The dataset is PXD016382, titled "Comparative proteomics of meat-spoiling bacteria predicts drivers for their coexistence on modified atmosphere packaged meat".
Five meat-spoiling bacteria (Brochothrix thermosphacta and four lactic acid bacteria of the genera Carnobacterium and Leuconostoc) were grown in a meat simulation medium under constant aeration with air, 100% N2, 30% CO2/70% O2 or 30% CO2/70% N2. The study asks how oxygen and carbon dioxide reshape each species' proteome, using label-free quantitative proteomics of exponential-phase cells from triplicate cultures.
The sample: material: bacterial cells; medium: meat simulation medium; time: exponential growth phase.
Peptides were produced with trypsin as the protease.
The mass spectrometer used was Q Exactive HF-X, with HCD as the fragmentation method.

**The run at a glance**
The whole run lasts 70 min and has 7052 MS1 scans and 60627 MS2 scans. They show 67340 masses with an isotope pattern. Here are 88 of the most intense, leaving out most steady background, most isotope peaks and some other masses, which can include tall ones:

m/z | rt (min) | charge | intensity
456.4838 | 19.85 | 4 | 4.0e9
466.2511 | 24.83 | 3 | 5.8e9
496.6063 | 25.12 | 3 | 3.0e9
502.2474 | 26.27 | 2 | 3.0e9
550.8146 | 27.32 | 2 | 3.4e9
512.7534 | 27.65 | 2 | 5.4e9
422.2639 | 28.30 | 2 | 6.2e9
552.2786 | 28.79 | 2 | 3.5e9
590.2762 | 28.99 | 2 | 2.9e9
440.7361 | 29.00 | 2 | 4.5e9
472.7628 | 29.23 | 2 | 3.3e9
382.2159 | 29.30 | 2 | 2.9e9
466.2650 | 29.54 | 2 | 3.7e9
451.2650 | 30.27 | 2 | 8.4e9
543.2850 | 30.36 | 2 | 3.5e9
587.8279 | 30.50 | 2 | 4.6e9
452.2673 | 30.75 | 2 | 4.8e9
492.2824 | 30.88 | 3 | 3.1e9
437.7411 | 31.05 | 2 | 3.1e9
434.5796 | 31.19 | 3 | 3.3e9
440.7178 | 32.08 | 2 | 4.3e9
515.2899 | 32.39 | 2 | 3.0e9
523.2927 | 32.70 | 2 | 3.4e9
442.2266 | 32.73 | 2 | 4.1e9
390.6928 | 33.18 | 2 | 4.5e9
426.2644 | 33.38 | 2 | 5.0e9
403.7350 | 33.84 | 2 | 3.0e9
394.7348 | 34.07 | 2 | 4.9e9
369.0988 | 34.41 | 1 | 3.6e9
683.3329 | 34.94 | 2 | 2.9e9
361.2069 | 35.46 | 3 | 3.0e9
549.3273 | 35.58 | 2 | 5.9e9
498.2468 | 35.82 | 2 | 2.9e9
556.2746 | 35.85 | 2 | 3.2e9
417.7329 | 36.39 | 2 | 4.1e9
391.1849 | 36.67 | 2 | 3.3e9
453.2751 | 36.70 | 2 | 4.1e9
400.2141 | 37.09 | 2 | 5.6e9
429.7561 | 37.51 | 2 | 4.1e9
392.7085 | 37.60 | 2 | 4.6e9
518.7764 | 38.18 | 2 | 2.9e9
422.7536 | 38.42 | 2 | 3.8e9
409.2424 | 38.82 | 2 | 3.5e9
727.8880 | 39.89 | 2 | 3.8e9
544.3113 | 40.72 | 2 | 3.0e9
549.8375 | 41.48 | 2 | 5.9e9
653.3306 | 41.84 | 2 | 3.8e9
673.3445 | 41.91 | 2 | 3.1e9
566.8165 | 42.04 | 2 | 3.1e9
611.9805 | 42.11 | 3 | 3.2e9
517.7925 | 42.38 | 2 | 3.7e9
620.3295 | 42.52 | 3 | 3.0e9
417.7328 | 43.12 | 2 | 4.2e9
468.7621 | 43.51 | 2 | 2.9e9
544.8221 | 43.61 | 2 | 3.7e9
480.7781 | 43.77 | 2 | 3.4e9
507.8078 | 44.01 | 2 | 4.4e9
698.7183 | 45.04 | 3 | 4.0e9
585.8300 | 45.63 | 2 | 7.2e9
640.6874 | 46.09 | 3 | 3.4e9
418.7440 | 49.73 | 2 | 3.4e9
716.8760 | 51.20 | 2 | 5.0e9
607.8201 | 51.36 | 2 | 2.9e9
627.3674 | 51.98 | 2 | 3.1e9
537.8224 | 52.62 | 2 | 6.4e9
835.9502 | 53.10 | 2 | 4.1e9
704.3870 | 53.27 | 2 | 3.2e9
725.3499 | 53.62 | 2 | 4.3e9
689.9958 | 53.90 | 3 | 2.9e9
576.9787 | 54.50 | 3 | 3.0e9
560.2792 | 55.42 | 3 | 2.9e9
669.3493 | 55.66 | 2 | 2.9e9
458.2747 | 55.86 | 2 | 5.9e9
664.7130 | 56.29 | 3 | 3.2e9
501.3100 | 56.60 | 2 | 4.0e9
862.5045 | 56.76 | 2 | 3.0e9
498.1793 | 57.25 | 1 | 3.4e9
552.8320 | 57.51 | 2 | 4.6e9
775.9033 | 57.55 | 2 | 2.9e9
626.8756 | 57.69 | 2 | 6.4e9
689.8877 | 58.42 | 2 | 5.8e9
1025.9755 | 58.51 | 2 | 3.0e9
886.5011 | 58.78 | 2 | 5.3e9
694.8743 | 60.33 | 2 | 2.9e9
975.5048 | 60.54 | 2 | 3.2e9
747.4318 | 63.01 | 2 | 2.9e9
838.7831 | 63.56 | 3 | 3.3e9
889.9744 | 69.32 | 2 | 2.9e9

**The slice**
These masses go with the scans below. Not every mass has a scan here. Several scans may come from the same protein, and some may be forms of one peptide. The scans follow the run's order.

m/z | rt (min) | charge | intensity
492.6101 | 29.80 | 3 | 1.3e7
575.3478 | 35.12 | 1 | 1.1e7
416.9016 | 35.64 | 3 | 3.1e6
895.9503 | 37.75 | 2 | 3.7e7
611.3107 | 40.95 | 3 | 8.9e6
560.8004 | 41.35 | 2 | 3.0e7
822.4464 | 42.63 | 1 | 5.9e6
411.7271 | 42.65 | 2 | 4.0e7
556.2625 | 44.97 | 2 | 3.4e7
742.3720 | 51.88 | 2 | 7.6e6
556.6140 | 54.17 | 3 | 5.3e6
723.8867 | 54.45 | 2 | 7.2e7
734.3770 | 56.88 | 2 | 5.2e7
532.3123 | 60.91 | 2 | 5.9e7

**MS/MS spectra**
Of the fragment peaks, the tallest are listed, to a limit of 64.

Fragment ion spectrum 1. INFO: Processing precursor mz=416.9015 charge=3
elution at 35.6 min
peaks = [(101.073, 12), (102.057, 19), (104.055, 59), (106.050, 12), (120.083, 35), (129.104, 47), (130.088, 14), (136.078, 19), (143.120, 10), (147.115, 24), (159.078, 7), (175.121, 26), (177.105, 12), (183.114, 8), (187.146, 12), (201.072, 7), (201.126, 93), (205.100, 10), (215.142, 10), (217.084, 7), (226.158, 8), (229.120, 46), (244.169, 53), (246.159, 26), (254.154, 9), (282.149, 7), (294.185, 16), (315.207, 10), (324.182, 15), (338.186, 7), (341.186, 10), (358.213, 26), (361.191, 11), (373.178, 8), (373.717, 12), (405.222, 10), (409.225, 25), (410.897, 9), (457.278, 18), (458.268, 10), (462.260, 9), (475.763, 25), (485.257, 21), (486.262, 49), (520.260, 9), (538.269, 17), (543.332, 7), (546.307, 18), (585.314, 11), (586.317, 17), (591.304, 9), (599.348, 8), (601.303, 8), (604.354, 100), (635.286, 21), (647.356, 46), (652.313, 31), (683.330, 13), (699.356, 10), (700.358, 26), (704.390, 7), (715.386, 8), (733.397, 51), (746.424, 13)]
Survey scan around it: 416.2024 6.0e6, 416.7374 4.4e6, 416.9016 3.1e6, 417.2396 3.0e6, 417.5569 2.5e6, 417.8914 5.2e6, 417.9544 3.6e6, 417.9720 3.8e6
What it could be:
#1 QGIGFVTENRK 90%
Fragment annotation:
101.073 → a1+
102.057 → imm(E)
120.083 → imm(F)
129.104 → y1-H2O+
130.088 → y1-NH3+
147.115 → y1+
282.149 → b3-NH3+
324.182 → y5++
338.186 → b4-H2O+
373.717 → y6++
405.222 → internal GFVT
410.897 → parent-H2O+++
475.763 → y8++
485.257 → b5-H2O+
546.307 → y4+
585.314 → b6-NH3+
647.356 → y5+
746.424 → y6+

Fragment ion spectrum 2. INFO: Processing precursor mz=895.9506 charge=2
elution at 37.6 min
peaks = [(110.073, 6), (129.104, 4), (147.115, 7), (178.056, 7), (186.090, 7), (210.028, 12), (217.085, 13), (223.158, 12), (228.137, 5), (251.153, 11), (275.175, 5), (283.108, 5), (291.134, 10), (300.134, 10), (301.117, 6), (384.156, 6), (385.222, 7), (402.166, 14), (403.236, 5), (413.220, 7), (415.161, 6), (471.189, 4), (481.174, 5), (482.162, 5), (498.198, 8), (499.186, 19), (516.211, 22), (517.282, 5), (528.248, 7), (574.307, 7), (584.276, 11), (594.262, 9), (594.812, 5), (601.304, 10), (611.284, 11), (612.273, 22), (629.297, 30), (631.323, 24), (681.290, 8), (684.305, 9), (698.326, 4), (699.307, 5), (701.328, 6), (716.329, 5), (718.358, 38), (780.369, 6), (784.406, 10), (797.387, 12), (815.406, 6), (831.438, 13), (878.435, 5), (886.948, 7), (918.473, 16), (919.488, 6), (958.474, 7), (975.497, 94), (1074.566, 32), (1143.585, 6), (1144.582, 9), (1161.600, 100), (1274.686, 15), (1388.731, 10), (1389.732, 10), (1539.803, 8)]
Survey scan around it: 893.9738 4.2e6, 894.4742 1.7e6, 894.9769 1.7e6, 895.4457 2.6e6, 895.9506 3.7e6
What it could be:
#1 TDGQNISVGSLSGGNQQK with an M+1 precursor 99%
Fragment annotation:
129.104 → y1-H2O+
147.115 → y1+
186.090 → internal GQ
217.085 → b2+
228.137 → internal NI
275.175 → y2+
300.134 → internal GQN
301.117 → internal DGQ
384.156 → b4-H2O+
385.222 → y3-H2O+
402.166 → b4+
403.236 → y3+
413.220 → internal GQNI
415.161 → internal DGQN
498.198 → b5-H2O+
499.186 → b5-NH3+
516.211 → b5+
517.282 → y4+
574.307 → y5+
601.304 → a6+
611.284 → b6-H2O+
612.273 → b6-NH3+
629.297 → b6+
631.323 → y6+
698.326 → b7-H2O+
699.307 → b7-NH3+
701.328 → y7-NH3+
716.329 → b7+
718.358 → y7+
797.387 → b8-H2O+
815.406 → b8+
831.438 → y8+
918.473 → y9+
958.474 → y10-NH3+
975.497 → y10+
1074.566 → y11+
1143.585 → y12-H2O+
1144.582 → y12-NH3+
1161.600 → y12+
1274.686 → y13+
1388.731 → y14+
1389.732 → y14+ 13C

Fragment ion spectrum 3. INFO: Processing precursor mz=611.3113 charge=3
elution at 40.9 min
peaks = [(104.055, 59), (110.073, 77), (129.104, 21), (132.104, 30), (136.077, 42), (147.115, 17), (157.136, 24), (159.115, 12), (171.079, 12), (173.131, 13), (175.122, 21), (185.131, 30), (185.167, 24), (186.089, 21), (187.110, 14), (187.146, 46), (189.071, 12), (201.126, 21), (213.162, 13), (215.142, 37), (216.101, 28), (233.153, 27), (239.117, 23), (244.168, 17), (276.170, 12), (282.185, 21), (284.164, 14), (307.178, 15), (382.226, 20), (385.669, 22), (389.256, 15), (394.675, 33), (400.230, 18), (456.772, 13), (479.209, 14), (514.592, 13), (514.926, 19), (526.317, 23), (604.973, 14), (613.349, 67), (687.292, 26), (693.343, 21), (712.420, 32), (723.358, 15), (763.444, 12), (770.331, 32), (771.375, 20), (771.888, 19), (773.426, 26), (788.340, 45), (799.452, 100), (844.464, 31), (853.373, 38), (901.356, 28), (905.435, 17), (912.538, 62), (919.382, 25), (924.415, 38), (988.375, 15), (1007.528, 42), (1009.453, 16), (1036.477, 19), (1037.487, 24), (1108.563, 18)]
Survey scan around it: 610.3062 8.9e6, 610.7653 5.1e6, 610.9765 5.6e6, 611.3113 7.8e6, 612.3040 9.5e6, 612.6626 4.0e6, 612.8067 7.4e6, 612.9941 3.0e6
What it could be:
#1 HTNYGNTMLSVSHLTR with an M+1 precursor 99%
Fragment annotation:
104.055 → imm(M)
110.073 → imm(H)
136.077 → imm(Y)
159.115 → internal SV-CO
173.131 → internal LS-CO
175.122 → y1+
187.110 → internal SV
187.146 → internal LT-CO
201.126 → internal LS
215.142 → internal LT
216.101 → internal TN
239.117 → b2+
276.170 → y2+
307.178 → y5++
385.669 → b7-H2O++
389.256 → y3+
394.675 → b7++
400.230 → y7++
456.772 → y8++
526.317 → y4+
604.973 → parent-H2O+++
613.349 → y5+
687.292 → b6+
712.420 → y6+
770.331 → b7-H2O+
788.340 → b7+
799.452 → y7+
912.538 → y8+
919.382 → b8+

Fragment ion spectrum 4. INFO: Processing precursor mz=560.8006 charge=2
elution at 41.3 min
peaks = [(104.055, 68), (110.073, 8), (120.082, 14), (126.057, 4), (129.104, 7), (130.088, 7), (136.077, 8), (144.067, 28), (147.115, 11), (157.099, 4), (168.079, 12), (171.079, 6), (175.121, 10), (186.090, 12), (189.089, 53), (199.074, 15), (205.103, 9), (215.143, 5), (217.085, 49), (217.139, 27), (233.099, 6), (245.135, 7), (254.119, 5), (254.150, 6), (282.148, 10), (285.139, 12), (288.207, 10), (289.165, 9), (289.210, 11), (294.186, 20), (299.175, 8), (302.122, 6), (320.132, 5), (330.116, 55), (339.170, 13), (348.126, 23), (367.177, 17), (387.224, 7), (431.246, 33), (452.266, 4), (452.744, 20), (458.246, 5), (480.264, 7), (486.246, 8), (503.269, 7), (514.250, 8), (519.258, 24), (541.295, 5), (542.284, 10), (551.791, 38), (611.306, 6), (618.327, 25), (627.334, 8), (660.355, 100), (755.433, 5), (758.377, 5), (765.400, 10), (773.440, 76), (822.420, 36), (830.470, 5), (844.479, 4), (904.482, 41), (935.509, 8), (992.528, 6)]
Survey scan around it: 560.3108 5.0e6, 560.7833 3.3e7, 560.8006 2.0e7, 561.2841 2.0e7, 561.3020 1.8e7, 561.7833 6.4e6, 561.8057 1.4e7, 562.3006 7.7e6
What it could be:
#1 QGIGFVTENR 99%
Fragment annotation:
120.082 → imm(F)
168.079 → b2-H2O+
175.121 → y1+
186.090 → b2+
282.148 → b3-NH3+
289.165 → y2+
299.175 → b3+
339.170 → b4-NH3+
486.246 → b5-NH3+
503.269 → b5+
519.258 → y4+
551.791 → parent-H2O++
618.327 → y5+
765.400 → y6+
822.420 → y7+
935.509 → y8+
992.528 → y9+

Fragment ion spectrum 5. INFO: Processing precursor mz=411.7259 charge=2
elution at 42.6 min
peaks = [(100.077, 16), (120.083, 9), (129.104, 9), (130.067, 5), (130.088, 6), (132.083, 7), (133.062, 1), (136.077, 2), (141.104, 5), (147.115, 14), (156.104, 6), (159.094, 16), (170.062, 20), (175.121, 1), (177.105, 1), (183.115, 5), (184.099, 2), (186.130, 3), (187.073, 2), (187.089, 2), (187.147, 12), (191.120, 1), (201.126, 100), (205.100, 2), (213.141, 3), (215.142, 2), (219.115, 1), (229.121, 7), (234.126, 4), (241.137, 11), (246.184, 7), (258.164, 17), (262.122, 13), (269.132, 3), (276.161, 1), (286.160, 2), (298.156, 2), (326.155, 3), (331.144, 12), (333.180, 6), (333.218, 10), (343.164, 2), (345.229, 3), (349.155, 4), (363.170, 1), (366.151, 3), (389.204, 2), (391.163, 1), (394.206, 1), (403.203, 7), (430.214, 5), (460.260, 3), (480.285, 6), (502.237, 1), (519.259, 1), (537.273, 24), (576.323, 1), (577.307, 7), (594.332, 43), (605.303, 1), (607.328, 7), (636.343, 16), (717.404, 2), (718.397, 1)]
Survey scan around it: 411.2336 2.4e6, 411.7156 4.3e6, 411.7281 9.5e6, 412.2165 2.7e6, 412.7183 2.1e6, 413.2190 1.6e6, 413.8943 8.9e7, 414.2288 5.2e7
What it could be:
#1 DINFSVK 99%
Fragment annotation:
120.083 → imm(F)
129.104 → y1-H2O+
130.088 → y1-NH3+
147.115 → y1+
201.126 → a2+
229.121 → b2+
234.126 → internal NF-CO
246.184 → y2+
262.122 → internal NF
331.144 → internal NFS-H2O
333.218 → y3+
343.164 → b3+
349.155 → internal NFS
480.285 → y4+
576.323 → y5-H2O+
577.307 → y5-NH3+
594.332 → y5+

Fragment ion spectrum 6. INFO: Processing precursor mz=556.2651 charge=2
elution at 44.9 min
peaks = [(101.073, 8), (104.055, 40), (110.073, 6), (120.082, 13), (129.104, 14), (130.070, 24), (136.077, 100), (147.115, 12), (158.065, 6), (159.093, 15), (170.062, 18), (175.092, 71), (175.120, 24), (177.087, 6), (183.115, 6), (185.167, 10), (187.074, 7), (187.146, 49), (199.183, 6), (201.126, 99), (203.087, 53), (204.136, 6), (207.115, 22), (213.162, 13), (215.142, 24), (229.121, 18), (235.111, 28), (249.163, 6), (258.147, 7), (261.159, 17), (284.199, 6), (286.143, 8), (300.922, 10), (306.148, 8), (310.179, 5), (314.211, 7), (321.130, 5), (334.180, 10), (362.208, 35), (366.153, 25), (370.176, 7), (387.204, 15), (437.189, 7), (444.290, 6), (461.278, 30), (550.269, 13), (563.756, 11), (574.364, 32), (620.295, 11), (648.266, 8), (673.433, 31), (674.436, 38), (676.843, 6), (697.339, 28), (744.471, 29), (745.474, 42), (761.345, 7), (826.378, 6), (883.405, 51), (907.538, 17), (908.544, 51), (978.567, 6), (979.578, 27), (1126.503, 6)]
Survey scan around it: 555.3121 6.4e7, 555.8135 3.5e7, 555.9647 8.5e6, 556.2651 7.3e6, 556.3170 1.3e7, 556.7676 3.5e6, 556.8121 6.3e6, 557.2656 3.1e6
What it could be:
#1 DIGEFYPDR 99%
Fragment annotation:
120.082 → imm(F)
136.077 → imm(Y)
175.120 → y1+
201.126 → a2+
229.121 → b2+
258.147 → a3+
286.143 → b3+
370.176 → y3-NH3+
387.204 → y3+
550.269 → y4+
697.339 → y5+
826.378 → y6+
883.405 → y7+

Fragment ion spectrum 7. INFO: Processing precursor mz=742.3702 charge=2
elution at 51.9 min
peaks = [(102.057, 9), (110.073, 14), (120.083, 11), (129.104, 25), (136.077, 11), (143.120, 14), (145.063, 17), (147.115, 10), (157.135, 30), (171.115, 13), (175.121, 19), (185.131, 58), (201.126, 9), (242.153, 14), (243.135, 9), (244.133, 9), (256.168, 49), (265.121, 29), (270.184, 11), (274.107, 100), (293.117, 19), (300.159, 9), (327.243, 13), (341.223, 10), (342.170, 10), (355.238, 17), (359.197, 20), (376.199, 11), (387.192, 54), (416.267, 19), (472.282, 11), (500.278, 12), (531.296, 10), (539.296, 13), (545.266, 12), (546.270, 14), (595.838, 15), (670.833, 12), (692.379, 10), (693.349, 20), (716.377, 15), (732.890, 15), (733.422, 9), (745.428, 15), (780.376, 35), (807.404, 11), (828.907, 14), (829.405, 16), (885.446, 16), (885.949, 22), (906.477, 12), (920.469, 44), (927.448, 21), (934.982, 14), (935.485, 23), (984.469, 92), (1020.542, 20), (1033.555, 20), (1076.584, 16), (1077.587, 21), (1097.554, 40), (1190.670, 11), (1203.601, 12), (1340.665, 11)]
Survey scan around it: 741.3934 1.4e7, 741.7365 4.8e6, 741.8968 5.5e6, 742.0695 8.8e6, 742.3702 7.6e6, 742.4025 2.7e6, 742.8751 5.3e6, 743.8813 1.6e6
What it could be:
#1 SGEILGFSGLM[+15.9949]GSGR 90%
Fragment annotation:
102.057 → imm(E)
120.083 → imm(F)
145.063 → b2+
175.121 → y1+
274.107 → b3+
300.159 → internal GEI
359.197 → a4+
376.199 → y4+
387.192 → b4+
472.282 → a5+
500.278 → b5+
693.349 → y7+
716.377 → y8-CH4SO+
780.376 → y8+
920.469 → y10-CH4SO+
927.448 → y9+
984.469 → y10+
1033.555 → y11-CH4SO+
1097.554 → y11+
Another precursor seems to contribute: IAAVVLSTQHDEDVTLDQLR/3 at m/z 741.74, with b2+ 185.131, b3+ 256.168, b4+ 355.238, y3+ 416.267, y4+ 531.296, y6+ 745.428, y10+ 1203.601, y11+ 1340.665

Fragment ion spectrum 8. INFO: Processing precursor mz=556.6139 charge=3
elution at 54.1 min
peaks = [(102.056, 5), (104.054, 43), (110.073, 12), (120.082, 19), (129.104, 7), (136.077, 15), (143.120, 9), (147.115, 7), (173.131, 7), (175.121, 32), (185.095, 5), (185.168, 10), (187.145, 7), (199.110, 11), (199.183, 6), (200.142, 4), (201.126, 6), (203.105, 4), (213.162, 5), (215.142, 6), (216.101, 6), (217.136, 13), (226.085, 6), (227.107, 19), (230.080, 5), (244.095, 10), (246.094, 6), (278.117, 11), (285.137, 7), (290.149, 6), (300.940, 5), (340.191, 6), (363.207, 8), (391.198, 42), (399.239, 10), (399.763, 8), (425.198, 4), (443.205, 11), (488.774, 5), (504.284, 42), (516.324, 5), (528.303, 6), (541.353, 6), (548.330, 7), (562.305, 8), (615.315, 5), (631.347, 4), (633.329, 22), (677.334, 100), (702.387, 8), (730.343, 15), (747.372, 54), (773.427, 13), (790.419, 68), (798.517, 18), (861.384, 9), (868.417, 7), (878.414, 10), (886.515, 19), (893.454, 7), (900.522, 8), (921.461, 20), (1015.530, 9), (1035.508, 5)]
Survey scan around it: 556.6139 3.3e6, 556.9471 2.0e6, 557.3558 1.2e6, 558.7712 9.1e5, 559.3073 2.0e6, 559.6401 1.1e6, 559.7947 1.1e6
What it could be:
#1 REIYDLMNELTDR 99%
Fragment annotation:
102.056 → imm(E)
104.054 → imm(M)
136.077 → imm(Y)
175.121 → y1+
187.145 → internal LT-CO
215.142 → internal LT
216.101 → internal NE-CO
226.085 → internal NE-H2O
244.095 → internal NE
246.094 → internal MN
290.149 → y2+
391.198 → y3+
399.239 → b3+
504.284 → y4+
562.305 → b4+
615.315 → y5-H2O+
633.329 → y5+
677.334 → b5+
730.343 → y6-NH3+
747.372 → y6+
790.419 → b6+
861.384 → y7-NH3+
878.414 → y7+
921.461 → b7+
1035.508 → b8+

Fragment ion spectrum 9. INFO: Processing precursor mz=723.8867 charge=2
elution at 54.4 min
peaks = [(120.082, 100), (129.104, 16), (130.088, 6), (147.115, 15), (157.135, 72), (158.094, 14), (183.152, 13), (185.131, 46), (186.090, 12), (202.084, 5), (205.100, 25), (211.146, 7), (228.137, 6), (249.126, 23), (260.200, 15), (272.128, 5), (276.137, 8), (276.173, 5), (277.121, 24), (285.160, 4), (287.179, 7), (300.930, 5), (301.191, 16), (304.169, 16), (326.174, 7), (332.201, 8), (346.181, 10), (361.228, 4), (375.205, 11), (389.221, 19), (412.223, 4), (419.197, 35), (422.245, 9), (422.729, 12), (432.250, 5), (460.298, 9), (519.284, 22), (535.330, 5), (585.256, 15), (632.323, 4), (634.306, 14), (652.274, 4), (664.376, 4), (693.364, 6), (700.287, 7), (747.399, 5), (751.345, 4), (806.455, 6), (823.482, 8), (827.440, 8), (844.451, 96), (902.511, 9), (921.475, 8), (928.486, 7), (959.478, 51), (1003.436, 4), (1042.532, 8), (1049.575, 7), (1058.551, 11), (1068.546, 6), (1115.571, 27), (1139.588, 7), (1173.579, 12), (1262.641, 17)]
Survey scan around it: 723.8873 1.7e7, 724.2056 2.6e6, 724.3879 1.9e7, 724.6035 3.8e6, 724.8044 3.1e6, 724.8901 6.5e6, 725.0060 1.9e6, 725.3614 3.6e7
What it could be:
#1 AIFGVDPIDSGDIK 99%
Fragment annotation:
120.082 → imm(F)
129.104 → y1-H2O+
130.088 → y1-NH3+
147.115 → y1+
157.135 → a2+
183.152 → internal PI-CO
185.131 → b2+
205.100 → internal FG
211.146 → internal PI
260.200 → y2+
272.128 → internal GVD
304.169 → internal FGV
326.174 → internal DPI
332.201 → b3+
361.228 → a4+
389.221 → b4+
419.197 → internal FGVD
422.729 → y8++
432.250 → y4+
519.284 → y5+
585.256 → internal PIDSGD
634.306 → y6+
747.399 → y7+
844.451 → y8+
928.486 → b9+
959.478 → y9+
1058.551 → y10+
1115.571 → y11+
1262.641 → y12+

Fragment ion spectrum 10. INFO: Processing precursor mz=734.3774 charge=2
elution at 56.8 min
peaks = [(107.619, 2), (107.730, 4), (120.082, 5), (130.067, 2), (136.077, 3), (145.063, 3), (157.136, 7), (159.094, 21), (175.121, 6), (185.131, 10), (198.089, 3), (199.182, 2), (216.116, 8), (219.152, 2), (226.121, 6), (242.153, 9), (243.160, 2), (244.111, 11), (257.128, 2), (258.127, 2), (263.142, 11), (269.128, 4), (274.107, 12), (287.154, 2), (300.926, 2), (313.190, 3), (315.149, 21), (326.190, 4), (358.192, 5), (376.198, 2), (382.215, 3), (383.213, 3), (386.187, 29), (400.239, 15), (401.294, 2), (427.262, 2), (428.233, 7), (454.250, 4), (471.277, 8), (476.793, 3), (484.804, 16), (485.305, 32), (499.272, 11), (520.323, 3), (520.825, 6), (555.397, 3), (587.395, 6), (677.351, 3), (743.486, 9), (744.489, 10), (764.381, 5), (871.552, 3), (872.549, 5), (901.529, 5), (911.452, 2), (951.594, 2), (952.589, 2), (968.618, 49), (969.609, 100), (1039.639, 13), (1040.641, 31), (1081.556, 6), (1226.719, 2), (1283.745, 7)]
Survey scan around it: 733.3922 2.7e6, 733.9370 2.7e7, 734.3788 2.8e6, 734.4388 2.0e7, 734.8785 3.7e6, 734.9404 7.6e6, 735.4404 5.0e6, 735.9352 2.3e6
Relative to scan 7, the neutral mass is about 15.99 Da lighter. Recurring here: that scan's b2+, b3+, y1+ and y4+. Moved by the same mass: scan 7's y7+ to 677.351, y8+ to 764.381, y9+ to 911.452, y11+ to 1081.556.
What it could be:
#1 SGEILGFSGLMGSGR 90%
Fragment annotation:
120.082 → imm(F)
145.063 → b2+
175.121 → y1+
274.107 → b3+
358.192 → y4-H2O+
376.198 → y4+
677.351 → y7+
764.381 → y8+
911.452 → y9+
1081.556 → y11+
Another precursor seems to contribute: IAGWAPQGVSVLIR/2 at m/z 733.94, with b2+ 185.131, b3+ 242.153, y3+ 401.294, b4+ 428.233, b5+ 499.272, y5+ 587.395, y7+ 743.486, y8+ 871.552, y10+ 1039.639

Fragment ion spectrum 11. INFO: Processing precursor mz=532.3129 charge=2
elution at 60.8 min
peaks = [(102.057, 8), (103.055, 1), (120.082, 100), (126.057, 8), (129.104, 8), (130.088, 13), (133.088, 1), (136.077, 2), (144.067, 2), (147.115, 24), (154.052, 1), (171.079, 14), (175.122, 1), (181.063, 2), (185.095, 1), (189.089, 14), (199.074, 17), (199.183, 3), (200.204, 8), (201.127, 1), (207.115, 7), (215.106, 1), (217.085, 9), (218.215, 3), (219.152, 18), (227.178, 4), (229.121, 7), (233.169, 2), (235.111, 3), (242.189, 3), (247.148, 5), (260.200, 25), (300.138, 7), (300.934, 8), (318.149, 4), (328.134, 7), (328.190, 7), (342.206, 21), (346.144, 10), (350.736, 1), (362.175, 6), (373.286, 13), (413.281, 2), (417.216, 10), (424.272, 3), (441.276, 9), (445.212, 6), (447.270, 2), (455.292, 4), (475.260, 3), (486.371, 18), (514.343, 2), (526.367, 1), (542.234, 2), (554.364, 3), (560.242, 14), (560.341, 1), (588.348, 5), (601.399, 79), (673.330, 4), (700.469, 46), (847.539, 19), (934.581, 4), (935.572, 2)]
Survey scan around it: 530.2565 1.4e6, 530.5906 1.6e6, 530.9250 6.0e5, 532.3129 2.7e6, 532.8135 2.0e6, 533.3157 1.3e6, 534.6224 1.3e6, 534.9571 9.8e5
What it could be:
#1 ESFVDLLIK 99%
Fragment annotation:
102.057 → a1+
120.082 → imm(F)
129.104 → y1-H2O+
130.088 → y1-NH3+
147.115 → y1+
189.089 → a2+
199.074 → b2-H2O+
199.183 → internal LL-CO
201.127 → internal DL-CO
207.115 → internal SF-CO
215.106 → internal VD
217.085 → b2+
219.152 → internal FV-CO
227.178 → internal LL
229.121 → internal DL
235.111 → internal SF
242.189 → y2-H2O+
247.148 → internal FV
260.200 → y2+
328.190 → internal VDL
342.206 → internal DLL
346.144 → b3-H2O+
350.736 → y6++
362.175 → internal FVD
373.286 → y3+
424.272 → y7++
441.276 → internal VDLL
445.212 → b4-H2O+
455.292 → internal DLLI
475.260 → internal FVDL
486.371 → y4+
560.242 → b5-H2O+
601.399 → y5+
673.330 → b6-H2O+
700.469 → y6+
847.539 → y7+
934.581 → y8+

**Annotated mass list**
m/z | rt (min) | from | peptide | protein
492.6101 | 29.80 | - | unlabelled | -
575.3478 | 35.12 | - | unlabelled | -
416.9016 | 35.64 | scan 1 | QGIGFVTENRK | Sugar ABC transporter ATP-binding protein (A0AB35FYN0)
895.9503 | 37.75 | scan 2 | TDGQNISVGSLSGGNQQK with an M+1 precursor | Sugar ABC transporter ATP-binding protein (A0AB35FYN0)
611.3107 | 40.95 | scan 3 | HTNYGNTMLSVSHLTR with an M+1 precursor | Sugar ABC transporter ATP-binding protein (A0AB35FYN0)
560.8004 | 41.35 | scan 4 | QGIGFVTENR | Sugar ABC transporter ATP-binding protein (A0AB35FYN0)
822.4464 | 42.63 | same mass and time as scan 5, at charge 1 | DINFSVK | Sugar ABC transporter ATP-binding protein (A0AB35FYN0)
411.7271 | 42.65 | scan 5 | DINFSVK | Sugar ABC transporter ATP-binding protein (A0AB35FYN0)
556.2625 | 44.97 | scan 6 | DIGEFYPDR | Sugar ABC transporter ATP-binding protein (A0AB35FYN0)
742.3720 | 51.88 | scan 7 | SGEILGFSGLM[+15.9949]GSGR | Sugar ABC transporter ATP-binding protein (A0AB35FYN0)
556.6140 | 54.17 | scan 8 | REIYDLMNELTDR | Sugar ABC transporter ATP-binding protein (A0AB35FYN0)
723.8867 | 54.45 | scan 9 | AIFGVDPIDSGDIK | Sugar ABC transporter ATP-binding protein (A0AB35FYN0)
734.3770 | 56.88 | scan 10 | SGEILGFSGLMGSGR | Sugar ABC transporter ATP-binding protein (A0AB35FYN0)
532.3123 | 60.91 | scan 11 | ESFVDLLIK | Sugar ABC transporter ATP-binding protein (A0AB35FYN0)

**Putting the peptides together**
- Scans 1, 2, 3, 4, 5, 6, 7, 8, 9, 10 and 11: 10 peptides of Sugar ABC transporter ATP-binding protein (KII88_04180, A0AB35FYN0). These scans cover residues 239-263, 269-290, 296-309, 326-336, 370-378, 384-401 and 430-442 of its 495 residues.